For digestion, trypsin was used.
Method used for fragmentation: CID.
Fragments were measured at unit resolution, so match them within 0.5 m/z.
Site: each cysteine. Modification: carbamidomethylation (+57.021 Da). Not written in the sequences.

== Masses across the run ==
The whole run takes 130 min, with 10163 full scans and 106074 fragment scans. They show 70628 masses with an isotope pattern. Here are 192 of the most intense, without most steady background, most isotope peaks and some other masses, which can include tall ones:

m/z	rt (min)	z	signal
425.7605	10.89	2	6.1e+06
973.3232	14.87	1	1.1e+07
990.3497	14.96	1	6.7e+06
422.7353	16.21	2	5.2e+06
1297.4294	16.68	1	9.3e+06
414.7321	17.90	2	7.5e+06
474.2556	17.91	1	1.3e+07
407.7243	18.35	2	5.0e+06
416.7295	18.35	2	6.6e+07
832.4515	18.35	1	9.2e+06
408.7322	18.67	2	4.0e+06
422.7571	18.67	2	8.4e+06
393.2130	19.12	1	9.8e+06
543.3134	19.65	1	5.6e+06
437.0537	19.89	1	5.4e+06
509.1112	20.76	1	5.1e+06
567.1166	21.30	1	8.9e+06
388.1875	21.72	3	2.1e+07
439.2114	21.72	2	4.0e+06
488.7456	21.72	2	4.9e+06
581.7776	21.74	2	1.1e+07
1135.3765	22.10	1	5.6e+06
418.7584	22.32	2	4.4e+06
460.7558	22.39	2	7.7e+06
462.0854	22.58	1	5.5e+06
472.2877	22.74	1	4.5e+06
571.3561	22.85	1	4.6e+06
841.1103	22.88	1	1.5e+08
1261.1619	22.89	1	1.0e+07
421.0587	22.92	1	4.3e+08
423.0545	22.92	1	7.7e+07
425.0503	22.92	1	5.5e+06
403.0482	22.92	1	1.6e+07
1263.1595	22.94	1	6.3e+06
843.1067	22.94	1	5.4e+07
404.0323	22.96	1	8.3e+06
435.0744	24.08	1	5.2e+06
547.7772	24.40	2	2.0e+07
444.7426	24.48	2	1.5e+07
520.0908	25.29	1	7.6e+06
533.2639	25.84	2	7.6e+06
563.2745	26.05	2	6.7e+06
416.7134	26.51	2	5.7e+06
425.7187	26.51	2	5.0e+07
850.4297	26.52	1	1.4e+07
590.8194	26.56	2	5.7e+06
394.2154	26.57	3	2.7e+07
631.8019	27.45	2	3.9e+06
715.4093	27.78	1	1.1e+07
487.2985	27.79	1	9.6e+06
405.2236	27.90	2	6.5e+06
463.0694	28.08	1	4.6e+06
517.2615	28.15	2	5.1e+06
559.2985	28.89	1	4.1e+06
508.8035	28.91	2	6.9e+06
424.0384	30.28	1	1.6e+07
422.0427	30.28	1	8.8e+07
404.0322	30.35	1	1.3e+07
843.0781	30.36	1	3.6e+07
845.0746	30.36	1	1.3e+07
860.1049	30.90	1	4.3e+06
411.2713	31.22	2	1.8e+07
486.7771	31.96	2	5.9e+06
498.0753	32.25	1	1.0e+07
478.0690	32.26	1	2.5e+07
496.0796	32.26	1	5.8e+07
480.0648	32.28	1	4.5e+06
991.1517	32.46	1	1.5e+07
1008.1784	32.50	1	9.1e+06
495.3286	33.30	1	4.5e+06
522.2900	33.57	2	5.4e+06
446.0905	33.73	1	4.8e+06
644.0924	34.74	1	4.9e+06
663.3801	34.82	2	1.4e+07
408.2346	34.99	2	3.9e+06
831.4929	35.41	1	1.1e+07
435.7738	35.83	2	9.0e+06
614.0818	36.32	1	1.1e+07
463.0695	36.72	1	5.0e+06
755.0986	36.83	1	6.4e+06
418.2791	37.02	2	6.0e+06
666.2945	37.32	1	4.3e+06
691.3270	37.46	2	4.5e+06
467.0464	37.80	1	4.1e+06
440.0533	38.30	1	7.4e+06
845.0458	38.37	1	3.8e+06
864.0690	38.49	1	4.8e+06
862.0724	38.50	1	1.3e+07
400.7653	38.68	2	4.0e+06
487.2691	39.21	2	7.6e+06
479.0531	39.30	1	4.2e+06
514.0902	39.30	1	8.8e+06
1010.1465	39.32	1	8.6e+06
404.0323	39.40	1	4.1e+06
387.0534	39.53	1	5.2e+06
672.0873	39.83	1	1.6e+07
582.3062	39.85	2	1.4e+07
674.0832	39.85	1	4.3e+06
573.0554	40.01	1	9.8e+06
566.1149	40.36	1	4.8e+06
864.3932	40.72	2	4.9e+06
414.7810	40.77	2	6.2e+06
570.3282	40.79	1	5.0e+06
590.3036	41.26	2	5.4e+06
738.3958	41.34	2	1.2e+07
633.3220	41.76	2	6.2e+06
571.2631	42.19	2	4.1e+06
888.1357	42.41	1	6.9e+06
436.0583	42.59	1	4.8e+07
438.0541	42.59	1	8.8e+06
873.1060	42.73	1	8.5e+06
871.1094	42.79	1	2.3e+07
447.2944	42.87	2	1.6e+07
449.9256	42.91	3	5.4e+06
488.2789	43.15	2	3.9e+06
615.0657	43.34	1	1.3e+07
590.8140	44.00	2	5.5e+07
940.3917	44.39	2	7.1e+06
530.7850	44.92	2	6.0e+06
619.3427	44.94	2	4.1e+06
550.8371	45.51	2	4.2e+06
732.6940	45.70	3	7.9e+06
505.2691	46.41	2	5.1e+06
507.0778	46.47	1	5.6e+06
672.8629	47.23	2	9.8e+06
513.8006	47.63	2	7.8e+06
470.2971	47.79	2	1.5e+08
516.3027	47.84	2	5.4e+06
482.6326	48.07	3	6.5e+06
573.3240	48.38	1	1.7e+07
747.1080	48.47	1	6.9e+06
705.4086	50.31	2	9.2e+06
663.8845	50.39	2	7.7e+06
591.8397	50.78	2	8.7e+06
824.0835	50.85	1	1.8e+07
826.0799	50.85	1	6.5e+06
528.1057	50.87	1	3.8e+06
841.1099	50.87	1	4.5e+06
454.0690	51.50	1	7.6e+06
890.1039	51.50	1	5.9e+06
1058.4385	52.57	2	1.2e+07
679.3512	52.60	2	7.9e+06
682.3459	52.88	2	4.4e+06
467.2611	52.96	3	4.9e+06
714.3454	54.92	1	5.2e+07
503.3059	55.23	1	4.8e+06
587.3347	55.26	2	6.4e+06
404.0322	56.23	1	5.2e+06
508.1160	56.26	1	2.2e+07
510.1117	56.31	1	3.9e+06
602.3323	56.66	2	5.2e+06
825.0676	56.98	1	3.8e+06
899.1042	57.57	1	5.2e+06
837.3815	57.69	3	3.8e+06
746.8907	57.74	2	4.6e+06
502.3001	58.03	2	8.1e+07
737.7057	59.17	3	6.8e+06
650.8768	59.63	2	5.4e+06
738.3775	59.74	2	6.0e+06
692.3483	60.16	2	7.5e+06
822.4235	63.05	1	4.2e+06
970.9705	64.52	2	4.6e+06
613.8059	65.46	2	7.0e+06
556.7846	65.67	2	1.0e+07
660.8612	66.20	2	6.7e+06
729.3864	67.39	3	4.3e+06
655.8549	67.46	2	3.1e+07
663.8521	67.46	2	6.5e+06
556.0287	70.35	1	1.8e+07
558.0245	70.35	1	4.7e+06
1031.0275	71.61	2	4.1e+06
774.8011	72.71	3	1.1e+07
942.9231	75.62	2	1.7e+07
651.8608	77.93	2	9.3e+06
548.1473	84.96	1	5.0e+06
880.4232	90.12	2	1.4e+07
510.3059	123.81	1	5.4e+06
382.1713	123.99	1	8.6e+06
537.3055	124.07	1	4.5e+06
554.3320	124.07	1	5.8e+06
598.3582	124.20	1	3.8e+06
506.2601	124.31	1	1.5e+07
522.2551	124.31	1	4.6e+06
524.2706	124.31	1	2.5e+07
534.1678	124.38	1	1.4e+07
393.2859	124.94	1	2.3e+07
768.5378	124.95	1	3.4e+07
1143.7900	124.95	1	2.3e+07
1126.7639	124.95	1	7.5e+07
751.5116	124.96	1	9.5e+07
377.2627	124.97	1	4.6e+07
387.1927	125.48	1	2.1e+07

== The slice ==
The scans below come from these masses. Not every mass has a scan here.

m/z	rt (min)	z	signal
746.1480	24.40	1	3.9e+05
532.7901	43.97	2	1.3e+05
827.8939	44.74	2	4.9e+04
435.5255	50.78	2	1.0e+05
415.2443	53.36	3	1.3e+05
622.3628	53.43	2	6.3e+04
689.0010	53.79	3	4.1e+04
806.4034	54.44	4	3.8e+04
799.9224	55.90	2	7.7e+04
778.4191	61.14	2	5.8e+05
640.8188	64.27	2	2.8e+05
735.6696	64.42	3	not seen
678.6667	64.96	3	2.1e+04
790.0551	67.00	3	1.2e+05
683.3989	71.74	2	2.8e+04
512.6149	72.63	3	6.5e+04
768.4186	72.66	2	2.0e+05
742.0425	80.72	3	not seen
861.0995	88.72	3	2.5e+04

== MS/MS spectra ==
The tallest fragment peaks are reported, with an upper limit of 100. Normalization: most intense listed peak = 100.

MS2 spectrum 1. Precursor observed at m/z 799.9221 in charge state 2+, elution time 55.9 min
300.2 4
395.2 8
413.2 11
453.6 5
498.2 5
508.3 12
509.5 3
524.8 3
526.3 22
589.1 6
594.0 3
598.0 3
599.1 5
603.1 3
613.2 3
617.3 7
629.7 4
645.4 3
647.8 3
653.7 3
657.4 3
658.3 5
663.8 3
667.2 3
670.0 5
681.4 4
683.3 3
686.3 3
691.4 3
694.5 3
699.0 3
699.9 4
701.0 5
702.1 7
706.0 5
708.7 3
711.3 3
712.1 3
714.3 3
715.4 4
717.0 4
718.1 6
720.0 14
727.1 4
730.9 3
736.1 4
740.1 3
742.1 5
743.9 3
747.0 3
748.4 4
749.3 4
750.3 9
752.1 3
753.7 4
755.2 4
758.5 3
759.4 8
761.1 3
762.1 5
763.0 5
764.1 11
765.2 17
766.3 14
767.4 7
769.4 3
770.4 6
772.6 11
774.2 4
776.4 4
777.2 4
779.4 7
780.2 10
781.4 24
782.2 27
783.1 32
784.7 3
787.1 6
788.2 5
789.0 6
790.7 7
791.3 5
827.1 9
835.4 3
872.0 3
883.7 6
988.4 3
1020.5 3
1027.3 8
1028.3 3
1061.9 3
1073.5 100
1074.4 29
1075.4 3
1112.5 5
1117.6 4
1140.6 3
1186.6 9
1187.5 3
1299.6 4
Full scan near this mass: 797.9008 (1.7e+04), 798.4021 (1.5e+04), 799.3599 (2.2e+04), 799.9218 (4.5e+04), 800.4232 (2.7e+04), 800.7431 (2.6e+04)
Possible identities:
- SIVLIPDEDGTVNAR | strong
Assignments: {"617.3": "y6", "1073.5": "y10", "1186.6": "y11", "1299.6": "y12", "300.2": "b3", "413.2": "b4", "526.3": "b5", "1140.6": "b11", "714.3": "y7-H2O", "395.2": "b4-H2O", "508.3": "b5-H2O", "1112.5": "a11", "509.5": "b5-H2O isotope", "1074.4": "y10 isotope", "1187.5": "y11 isotope"}

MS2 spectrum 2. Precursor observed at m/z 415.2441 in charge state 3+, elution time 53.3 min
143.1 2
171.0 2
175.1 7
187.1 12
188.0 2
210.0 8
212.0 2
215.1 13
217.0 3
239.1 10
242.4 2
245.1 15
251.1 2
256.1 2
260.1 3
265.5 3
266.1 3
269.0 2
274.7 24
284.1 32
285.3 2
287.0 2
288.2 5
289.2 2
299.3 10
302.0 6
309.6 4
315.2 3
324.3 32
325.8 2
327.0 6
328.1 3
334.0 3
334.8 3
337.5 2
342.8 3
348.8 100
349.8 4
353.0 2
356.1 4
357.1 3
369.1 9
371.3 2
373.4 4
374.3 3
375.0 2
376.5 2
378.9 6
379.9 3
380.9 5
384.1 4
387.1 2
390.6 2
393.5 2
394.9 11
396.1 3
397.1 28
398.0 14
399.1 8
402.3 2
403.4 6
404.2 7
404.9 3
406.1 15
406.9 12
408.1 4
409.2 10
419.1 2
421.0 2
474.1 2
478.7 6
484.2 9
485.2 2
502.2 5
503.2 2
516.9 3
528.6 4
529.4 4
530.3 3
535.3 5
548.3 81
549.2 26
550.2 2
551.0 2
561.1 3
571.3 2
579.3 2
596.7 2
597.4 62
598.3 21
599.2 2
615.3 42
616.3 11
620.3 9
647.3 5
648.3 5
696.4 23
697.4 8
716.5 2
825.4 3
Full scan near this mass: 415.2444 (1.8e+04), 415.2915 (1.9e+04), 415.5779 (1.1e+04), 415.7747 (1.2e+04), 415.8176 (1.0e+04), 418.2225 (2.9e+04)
Possible identities:
- RVVELVEMLR | very strong
Assignments: {"175.1": "y1", "288.2": "y2", "548.3": "y4", "274.7": "y4++", "647.3": "y5", "324.3": "y5++", "484.2": "b4", "597.4": "b5", "299.3": "b5++", "696.4": "b6", "348.8": "b6++", "825.4": "b7", "239.1": "b2-NH3", "409.2": "precursor-H2O+++", "485.2": "b4 isotope", "549.2": "y4 isotope", "598.3": "b5 isotope", "697.4": "b6 isotope"}

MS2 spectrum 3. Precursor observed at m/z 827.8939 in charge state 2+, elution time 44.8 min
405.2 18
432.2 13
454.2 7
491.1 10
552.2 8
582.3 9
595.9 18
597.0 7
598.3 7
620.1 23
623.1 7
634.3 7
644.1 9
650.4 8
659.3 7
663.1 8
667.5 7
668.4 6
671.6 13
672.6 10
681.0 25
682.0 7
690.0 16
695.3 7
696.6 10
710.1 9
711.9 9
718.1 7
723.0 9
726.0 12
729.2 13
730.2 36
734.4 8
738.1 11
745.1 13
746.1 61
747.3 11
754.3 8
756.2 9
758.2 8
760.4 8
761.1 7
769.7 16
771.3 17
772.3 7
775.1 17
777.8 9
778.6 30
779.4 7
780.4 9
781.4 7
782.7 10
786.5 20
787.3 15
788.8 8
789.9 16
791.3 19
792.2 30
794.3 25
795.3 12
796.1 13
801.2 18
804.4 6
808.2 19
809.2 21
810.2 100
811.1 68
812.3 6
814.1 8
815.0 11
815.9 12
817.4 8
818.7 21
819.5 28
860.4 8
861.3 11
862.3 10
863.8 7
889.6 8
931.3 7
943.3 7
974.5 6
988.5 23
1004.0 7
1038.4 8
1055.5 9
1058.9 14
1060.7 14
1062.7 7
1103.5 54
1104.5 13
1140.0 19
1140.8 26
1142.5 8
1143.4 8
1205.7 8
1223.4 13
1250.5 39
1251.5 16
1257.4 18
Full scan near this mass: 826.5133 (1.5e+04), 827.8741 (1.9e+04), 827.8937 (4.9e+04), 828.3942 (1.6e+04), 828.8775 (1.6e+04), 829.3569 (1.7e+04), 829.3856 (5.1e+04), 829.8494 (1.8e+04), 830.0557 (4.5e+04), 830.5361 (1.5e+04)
Possible identities:
- IYQFN[Deamidated]GANSNIQER | very strong
Assignments: {"432.2": "y3", "659.3": "y5", "860.4": "y7", "931.3": "y8", "988.5": "y9", "1103.5": "y10", "1250.5": "y11", "690.0": "y12++", "771.3": "y13++", "405.2": "b3", "1104.5": "y10 isotope", "1251.5": "y11 isotope"}

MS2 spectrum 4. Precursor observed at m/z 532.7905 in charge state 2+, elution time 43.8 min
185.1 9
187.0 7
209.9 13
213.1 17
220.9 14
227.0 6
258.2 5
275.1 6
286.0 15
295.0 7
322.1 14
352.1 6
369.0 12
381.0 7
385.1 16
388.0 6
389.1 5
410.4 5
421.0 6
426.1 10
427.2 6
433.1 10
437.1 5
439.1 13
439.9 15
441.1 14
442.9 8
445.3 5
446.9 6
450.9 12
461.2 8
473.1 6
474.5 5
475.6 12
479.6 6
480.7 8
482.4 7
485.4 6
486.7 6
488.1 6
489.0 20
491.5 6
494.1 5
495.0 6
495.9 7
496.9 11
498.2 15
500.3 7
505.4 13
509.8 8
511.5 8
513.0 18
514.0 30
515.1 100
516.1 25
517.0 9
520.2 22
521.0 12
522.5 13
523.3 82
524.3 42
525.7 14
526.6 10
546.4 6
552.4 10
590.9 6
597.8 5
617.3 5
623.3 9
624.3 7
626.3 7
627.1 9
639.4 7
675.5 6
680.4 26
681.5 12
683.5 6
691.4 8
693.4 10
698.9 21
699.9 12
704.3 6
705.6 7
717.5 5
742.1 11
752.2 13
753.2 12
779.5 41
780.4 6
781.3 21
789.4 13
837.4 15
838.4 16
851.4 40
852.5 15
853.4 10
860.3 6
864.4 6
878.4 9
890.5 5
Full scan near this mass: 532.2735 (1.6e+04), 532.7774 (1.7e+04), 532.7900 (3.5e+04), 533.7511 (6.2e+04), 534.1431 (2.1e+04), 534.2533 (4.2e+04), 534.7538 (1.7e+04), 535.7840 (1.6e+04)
Possible identities:
- DAVVQLYTR | very strong
Assignments: {"439.1": "y3", "552.4": "y4", "680.4": "y5", "779.5": "y6", "878.4": "y7", "439.9": "y7++", "187.0": "b2", "286.0": "b3", "385.1": "b4", "513.0": "b5", "626.3": "b6", "789.4": "b7", "890.5": "b8", "523.3": "precursor-H2O++", "681.5": "y5 isotope", "780.4": "y6 isotope"}

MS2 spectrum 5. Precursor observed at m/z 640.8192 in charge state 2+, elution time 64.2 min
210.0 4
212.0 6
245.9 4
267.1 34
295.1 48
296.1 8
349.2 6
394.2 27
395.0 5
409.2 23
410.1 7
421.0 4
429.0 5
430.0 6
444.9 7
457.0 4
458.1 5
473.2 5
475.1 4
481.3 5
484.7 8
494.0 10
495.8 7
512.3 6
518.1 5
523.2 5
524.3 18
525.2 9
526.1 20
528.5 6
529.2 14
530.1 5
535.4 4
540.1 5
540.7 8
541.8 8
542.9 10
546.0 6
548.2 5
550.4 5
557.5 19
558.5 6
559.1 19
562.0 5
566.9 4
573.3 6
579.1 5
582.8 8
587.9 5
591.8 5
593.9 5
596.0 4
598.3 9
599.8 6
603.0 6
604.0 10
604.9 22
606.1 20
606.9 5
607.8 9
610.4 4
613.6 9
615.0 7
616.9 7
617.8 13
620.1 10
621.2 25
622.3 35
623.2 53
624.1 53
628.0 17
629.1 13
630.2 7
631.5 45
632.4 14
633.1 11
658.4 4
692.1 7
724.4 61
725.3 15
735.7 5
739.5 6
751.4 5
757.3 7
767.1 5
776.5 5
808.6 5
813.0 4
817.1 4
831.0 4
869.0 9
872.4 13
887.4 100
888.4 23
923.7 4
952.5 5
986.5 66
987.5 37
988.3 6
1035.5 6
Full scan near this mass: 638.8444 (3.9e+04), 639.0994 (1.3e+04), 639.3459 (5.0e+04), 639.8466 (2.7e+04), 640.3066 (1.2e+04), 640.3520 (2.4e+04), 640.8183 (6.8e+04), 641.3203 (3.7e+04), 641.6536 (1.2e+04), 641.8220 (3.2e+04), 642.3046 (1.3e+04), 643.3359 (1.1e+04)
Possible identities:
- FFVYSLDYAR | very strong
Assignments: {"409.2": "y3", "524.3": "y4", "724.4": "y6", "887.4": "y7", "986.5": "y8", "295.1": "b2", "394.2": "b3", "757.3": "b6", "872.4": "b7", "1035.5": "b8", "267.1": "a2", "631.5": "precursor-H2O++", "395.0": "b3 isotope", "410.1": "y3 isotope", "725.3": "y6 isotope", "888.4": "y7 isotope", "987.5": "y8 isotope"}

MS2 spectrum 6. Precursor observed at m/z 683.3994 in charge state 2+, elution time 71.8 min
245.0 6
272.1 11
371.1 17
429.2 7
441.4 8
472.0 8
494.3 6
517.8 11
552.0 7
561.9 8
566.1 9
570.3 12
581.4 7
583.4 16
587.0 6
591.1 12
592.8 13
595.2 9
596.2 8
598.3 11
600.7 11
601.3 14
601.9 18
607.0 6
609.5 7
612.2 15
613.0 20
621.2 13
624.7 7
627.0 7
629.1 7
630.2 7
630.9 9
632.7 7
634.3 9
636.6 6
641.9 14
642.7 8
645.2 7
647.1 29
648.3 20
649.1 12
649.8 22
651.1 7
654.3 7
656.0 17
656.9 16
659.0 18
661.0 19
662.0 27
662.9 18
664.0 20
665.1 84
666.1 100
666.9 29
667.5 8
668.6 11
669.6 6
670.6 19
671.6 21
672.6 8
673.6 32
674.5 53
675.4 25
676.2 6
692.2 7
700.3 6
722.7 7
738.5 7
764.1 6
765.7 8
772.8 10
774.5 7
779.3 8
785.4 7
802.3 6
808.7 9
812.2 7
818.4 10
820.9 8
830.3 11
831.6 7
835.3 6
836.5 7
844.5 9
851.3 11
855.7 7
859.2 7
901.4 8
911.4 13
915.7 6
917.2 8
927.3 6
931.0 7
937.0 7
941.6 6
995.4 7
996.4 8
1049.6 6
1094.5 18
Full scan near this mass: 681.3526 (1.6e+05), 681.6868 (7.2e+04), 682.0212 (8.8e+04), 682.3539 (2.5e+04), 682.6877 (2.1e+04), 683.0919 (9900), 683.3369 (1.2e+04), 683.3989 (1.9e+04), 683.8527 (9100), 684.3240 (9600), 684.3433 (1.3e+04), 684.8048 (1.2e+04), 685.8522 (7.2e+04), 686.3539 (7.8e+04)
Possible identities:
- MILDNLPVVVPR | very weak
Assignments: {"272.1": "y2", "371.1": "y3", "666.1": "y6", "245.0": "b2", "700.3": "b6", "995.4": "b9", "1094.5": "b10", "779.3": "y7 or b7-H2O", "674.5": "precursor-H2O++"}

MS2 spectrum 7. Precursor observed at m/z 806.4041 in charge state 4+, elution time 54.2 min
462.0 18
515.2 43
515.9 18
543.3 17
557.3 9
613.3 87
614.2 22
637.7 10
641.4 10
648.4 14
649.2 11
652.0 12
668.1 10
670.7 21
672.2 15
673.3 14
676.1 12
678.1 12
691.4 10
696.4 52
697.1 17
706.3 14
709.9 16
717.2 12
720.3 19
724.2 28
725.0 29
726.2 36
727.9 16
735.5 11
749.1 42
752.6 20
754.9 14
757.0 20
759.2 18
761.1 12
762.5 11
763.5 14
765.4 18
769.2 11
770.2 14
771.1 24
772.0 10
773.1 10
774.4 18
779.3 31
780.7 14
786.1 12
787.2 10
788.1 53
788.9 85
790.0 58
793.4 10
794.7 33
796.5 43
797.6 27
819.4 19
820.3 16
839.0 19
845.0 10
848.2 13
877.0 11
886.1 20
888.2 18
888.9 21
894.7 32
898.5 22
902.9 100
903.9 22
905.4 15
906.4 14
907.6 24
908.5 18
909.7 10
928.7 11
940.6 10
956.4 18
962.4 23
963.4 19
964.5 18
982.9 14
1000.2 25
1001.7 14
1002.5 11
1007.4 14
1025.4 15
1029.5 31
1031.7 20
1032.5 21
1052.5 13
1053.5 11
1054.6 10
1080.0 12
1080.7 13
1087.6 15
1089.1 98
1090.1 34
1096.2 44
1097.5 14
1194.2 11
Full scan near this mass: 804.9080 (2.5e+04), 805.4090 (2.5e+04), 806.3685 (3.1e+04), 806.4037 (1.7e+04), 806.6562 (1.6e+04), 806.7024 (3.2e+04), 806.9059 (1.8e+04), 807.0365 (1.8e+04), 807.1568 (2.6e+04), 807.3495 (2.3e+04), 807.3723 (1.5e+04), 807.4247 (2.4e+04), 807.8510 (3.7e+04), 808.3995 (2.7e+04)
Possible identities:
- QPIGTAAQGGGDDKDYKEPPPAPLFEPGELK | strong
Assignments: {"543.3": "y5", "819.4": "y7", "1029.5": "y9", "515.2": "y9++", "696.4": "y13++", "706.3": "b15++", "788.1": "b16++", "1097.5": "b22++"}

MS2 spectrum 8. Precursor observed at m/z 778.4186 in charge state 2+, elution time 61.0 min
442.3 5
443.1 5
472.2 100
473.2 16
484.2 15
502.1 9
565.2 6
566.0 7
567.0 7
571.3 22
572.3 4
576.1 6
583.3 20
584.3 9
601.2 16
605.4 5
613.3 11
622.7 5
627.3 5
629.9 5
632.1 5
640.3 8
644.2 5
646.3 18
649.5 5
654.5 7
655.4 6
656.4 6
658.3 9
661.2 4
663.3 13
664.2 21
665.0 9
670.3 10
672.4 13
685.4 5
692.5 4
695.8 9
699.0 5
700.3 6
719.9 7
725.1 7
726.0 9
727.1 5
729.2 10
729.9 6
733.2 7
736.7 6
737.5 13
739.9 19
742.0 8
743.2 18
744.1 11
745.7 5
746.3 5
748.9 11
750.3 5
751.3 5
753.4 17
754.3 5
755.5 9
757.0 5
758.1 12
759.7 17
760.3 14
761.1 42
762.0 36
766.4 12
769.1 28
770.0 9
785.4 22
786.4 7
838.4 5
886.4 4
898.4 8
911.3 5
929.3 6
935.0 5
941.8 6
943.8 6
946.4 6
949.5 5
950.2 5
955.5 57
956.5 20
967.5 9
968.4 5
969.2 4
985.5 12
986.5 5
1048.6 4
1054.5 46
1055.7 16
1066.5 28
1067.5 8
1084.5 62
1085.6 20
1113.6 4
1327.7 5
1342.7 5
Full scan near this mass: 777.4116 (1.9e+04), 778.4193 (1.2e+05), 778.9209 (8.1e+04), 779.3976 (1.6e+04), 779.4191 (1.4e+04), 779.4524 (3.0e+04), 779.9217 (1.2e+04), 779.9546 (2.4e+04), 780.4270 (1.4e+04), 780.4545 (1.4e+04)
Possible identities:
- ETTGIVGLDVVPEAR | very strong
Assignments: {"472.2": "y4", "571.3": "y5", "670.3": "y6", "785.4": "y7", "898.4": "y8", "955.5": "y9", "1054.5": "y10", "663.3": "y13++", "502.1": "b5", "601.2": "b6", "658.3": "b7", "886.4": "b9", "985.5": "b10", "1084.5": "b11", "484.2": "b5-H2O", "583.3": "b6-H2O", "640.3": "b7-H2O", "753.4": "b8-H2O", "967.5": "b10-H2O", "1066.5": "b11-H2O", "473.2": "y4 isotope", "572.3": "y5 isotope", "584.3": "b6-H2O isotope", "754.3": "b8-H2O isotope", "786.4": "y7 isotope", "956.5": "y9 isotope", "968.4": "b10-H2O isotope", "986.5": "b10 isotope", "1055.7": "y10 isotope", "1067.5": "b11-H2O isotope", "1085.6": "b11 isotope"}

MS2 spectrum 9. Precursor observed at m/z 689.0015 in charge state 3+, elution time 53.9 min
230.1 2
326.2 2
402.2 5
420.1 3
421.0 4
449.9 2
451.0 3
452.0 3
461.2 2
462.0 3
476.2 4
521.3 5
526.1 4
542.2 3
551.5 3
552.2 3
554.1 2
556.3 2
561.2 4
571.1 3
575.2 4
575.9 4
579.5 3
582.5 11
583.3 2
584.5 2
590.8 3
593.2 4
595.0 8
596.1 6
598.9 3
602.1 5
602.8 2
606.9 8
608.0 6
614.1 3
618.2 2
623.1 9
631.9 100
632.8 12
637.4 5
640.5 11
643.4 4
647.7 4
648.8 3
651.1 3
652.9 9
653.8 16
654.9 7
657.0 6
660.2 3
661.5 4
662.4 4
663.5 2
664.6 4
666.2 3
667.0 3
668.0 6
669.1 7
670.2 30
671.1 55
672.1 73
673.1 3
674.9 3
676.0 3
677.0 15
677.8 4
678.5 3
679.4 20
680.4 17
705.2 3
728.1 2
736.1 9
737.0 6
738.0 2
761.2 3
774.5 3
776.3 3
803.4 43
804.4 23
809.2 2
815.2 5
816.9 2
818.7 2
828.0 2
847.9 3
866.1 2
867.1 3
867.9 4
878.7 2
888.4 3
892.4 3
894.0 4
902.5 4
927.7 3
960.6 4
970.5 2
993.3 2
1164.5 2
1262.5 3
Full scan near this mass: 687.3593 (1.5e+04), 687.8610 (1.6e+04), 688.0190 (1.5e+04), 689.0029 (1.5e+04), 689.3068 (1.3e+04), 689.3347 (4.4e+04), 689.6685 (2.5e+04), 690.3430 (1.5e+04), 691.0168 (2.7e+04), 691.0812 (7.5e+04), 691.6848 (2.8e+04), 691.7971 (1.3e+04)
Possible identities:
- HCPAEPPTCLVPLPEGYK | strong
Assignments: {"803.4": "y7", "902.5": "y8", "736.1": "y13++", "582.5": "b10++", "1262.5": "b11", "631.9": "b11++", "623.1": "b11-H2O++", "804.4": "y7 isotope"}

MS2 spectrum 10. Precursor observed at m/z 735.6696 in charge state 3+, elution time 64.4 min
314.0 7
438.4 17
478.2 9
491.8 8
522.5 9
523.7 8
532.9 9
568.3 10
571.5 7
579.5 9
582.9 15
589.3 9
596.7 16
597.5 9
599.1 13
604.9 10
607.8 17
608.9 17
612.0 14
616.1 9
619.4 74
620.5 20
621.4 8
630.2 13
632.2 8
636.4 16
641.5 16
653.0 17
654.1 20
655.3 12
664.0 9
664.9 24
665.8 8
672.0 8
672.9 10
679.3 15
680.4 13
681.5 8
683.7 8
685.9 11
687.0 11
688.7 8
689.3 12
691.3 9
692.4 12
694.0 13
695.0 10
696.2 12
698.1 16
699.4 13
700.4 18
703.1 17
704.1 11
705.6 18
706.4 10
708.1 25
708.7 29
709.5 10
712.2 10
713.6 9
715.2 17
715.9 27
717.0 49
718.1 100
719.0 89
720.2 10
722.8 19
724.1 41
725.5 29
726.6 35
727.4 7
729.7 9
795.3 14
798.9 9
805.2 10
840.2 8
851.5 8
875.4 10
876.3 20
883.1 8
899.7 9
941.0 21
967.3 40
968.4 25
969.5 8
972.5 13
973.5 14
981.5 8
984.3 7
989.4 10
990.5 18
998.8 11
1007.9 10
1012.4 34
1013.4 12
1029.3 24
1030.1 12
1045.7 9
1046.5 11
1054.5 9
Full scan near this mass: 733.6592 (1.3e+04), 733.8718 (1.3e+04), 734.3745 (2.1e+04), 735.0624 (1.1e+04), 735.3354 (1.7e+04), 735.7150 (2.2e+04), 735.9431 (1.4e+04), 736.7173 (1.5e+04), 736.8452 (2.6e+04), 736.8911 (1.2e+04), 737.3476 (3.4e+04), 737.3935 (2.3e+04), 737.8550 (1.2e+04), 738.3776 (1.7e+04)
Possible identities:
- IFFHDCFPQGCDASVYLK selected as M+1 | very strong
Assignments: {"795.3": "y7", "1012.4": "y9", "619.4": "y11++", "972.5": "y16++", "967.3": "b7", "596.7": "b9++", "632.2": "a5", "968.4": "b7 isotope", "1013.4": "y9 isotope"}

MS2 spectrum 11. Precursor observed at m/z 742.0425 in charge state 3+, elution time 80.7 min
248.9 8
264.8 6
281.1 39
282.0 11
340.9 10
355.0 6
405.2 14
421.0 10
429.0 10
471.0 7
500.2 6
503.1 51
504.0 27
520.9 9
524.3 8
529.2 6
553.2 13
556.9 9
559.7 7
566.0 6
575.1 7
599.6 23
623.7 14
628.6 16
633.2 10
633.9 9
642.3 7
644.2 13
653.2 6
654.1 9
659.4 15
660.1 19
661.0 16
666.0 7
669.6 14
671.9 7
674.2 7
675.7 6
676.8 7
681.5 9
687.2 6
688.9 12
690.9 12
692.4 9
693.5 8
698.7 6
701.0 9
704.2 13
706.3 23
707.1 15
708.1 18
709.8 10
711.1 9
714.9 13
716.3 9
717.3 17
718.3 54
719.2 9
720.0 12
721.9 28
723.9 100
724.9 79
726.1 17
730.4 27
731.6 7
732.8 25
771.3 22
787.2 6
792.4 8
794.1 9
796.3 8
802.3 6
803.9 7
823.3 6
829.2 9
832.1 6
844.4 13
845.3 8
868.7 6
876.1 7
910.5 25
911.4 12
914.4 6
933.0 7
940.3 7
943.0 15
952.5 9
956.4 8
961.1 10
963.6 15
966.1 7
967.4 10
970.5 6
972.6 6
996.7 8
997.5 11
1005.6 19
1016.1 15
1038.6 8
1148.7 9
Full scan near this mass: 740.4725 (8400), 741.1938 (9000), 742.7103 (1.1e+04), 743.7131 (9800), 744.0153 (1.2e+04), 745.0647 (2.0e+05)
Possible identities:
- TIFISNLPFDISNEEVTER | very strong
Assignments: {"405.2": "y3", "633.2": "y5", "963.6": "y8", "718.3": "y12++", "832.1": "y14++", "1005.6": "y17++", "1148.7": "b10", "910.5": "b16++", "961.1": "b17++"}

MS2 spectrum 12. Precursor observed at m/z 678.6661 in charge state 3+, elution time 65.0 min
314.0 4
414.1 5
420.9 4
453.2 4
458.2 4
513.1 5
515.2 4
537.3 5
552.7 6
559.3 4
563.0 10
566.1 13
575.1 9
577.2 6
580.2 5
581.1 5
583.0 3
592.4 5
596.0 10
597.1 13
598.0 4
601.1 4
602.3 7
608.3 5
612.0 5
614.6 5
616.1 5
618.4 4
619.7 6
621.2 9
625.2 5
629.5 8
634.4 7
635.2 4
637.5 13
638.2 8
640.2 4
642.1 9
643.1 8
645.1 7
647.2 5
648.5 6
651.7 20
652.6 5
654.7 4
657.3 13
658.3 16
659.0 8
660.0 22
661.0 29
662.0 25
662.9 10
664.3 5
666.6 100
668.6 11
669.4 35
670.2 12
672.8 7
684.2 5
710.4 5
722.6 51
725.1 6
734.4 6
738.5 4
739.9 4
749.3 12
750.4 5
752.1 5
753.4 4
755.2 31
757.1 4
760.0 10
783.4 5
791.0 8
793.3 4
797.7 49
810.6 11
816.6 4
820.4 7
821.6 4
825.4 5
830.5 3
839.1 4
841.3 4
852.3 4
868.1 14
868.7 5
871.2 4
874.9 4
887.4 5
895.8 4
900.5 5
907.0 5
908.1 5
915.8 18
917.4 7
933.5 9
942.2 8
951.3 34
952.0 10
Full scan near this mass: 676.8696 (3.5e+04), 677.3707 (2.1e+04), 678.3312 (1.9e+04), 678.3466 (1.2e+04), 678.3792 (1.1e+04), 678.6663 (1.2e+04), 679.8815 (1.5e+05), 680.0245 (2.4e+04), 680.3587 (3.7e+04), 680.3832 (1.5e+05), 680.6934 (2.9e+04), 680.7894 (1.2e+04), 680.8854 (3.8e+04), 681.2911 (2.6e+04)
Possible identities:
- ADIPLAEQDEVSQALYDR selected as M+1 | weak
Assignments: {"566.1": "y4", "852.3": "y7", "951.3": "y8", "710.4": "b7", "791.0": "b15++"}

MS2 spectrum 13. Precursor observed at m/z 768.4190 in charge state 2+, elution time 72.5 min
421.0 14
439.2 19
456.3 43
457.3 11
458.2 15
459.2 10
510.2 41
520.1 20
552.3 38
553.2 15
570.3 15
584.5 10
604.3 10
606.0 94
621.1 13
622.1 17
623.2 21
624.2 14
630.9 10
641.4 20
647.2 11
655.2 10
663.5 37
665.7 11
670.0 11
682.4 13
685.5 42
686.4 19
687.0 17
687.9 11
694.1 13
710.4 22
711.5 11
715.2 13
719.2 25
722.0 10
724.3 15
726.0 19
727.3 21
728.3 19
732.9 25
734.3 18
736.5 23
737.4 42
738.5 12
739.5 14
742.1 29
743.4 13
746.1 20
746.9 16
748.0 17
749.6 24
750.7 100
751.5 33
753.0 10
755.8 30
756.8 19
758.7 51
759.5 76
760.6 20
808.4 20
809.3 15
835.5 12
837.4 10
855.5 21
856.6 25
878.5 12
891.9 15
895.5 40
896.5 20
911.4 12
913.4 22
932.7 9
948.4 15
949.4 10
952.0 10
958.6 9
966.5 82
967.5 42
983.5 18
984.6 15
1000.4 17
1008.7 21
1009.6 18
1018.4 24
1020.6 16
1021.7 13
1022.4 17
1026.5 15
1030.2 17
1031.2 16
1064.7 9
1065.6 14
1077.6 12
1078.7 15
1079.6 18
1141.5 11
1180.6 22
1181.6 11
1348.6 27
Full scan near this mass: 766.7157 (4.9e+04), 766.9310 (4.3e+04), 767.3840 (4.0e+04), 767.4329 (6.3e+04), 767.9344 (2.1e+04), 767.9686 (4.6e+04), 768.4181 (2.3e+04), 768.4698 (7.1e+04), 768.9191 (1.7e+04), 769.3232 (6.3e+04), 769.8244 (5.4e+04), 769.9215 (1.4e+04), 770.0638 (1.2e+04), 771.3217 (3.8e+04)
Possible identities:
- EIITIASNALDTFK | very strong
Assignments: {"510.2": "y4", "808.4": "y7", "895.5": "y8", "966.5": "y9", "1079.6": "y10", "1180.6": "y11", "457.3": "b4", "570.3": "b5", "641.4": "b6", "913.4": "b9", "1026.5": "b10", "552.3": "b5-H2O", "710.4": "b7-H2O", "439.2": "b4-H2O or y8-H2O++", "759.5": "precursor-H2O++", "553.2": "b5-H2O isotope", "711.5": "b7-H2O isotope", "967.5": "y9 isotope", "1181.6": "y11 isotope"}

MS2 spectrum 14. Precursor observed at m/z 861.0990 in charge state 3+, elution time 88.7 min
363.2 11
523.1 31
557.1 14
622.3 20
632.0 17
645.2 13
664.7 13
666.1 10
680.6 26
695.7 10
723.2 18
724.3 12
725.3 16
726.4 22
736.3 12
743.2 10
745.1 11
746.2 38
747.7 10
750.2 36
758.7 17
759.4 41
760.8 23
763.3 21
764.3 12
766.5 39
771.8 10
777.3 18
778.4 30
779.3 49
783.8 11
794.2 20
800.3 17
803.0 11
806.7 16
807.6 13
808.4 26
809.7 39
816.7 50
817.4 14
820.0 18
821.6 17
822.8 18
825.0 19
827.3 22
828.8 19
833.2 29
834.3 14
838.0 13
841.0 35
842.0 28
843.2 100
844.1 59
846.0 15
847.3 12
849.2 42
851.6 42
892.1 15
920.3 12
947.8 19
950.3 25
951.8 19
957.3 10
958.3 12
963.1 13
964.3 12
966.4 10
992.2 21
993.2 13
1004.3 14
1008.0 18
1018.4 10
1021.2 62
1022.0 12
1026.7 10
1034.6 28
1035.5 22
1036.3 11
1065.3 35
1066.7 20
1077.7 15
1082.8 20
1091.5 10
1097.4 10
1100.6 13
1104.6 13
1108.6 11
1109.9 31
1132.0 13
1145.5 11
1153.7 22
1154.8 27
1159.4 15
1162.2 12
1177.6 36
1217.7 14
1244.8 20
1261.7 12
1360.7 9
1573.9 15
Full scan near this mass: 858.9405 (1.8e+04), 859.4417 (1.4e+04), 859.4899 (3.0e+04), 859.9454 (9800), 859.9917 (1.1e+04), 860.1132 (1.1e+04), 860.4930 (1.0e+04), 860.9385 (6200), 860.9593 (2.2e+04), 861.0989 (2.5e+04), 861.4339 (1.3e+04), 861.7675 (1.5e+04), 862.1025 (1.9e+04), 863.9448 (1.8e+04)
Possible identities:
- YALSYQEPIPVEQLVQSLCDTK | strong
Assignments: {"363.2": "y3", "523.1": "y4", "723.2": "y6", "851.6": "y7", "950.3": "y8", "726.4": "b6", "1065.3": "b9", "1261.7": "b11", "695.7": "b12++", "816.7": "b14++", "1109.9": "b19++", "1145.5": "b10-NH3", "1021.2": "b18-H2O++"}

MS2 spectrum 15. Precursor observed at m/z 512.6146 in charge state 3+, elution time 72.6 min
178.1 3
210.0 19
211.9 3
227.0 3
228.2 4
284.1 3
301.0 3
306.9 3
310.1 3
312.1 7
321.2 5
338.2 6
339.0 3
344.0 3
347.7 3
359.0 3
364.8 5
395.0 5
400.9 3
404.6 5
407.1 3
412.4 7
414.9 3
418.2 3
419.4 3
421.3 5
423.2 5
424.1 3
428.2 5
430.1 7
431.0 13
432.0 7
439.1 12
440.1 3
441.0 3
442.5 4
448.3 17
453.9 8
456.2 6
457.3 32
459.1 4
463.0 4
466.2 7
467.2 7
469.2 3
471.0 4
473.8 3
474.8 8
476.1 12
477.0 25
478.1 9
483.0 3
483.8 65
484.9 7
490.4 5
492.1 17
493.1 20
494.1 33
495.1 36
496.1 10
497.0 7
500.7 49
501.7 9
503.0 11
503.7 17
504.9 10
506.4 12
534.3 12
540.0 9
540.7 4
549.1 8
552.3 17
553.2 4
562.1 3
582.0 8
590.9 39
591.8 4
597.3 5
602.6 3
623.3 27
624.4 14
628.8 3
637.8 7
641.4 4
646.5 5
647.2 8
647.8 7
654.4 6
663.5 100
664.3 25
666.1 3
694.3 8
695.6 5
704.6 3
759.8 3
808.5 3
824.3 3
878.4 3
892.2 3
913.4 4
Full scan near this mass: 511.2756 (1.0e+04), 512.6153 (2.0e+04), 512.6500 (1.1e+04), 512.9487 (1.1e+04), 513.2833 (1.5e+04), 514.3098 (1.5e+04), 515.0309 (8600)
The same neutral mass as scan 13, at another charge and at about the same time. Recurring here: scan 13's b6, b9 and y7.
Possible identities:
- EIITIASNALDTFK | very strong
Assignments: {"623.3": "y5", "694.3": "y6", "808.5": "y7", "483.8": "y9++", "590.9": "y11++", "647.2": "y12++", "641.4": "b6", "913.4": "b9", "552.3": "b5-H2O", "439.1": "b4-H2O or y8-H2O++", "448.3": "y8++ or b9-H2O++", "457.3": "b4 or b9++", "553.2": "b5-H2O isotope", "624.4": "y5 isotope"}

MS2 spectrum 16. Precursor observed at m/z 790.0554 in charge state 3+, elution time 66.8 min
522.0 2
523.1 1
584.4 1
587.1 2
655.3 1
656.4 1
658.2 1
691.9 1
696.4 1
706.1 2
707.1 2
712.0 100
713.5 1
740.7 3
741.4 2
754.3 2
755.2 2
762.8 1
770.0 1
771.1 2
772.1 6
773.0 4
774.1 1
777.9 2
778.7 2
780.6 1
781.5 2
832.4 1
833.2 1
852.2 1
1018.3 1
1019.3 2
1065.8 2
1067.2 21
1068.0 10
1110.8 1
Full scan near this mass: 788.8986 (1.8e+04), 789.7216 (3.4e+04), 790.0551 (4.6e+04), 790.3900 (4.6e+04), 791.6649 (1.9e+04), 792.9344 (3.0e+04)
Possible identities:
- FSPGDSLVFSYSPAHDVVEVSK selected as M+1 | weak
Assignments: {"1067.2": "y20++", "712.0": "y20+++", "740.7": "y21+++"}

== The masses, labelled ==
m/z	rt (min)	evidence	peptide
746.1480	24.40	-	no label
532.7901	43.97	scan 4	DAVVQLYTR
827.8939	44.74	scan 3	IYQFN[Deamidated]GANSNIQER
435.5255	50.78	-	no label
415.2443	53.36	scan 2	RVVELVEMLR
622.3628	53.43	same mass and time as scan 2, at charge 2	RVVELVEMLR
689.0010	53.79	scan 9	HCPAEPPTCLVPLPEGYK
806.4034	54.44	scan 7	QPIGTAAQGGGDDKDYKEPPPAPLFEPGELK
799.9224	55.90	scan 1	SIVLIPDEDGTVNAR
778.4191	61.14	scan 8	ETTGIVGLDVVPEAR
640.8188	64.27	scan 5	FFVYSLDYAR
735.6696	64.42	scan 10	IFFHDCFPQGCDASVYLK selected as M+1
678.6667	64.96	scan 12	ADIPLAEQDEVSQALYDR selected as M+1 (uncertain)
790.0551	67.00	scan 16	FSPGDSLVFSYSPAHDVVEVSK selected as M+1 (uncertain)
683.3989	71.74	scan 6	MILDNLPVVVPR (only a guess)
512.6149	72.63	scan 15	EIITIASNALDTFK
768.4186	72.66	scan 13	EIITIASNALDTFK
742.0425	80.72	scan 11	TIFISNLPFDISNEEVTER
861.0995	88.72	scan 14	YALSYQEPIPVEQLVQSLCDTK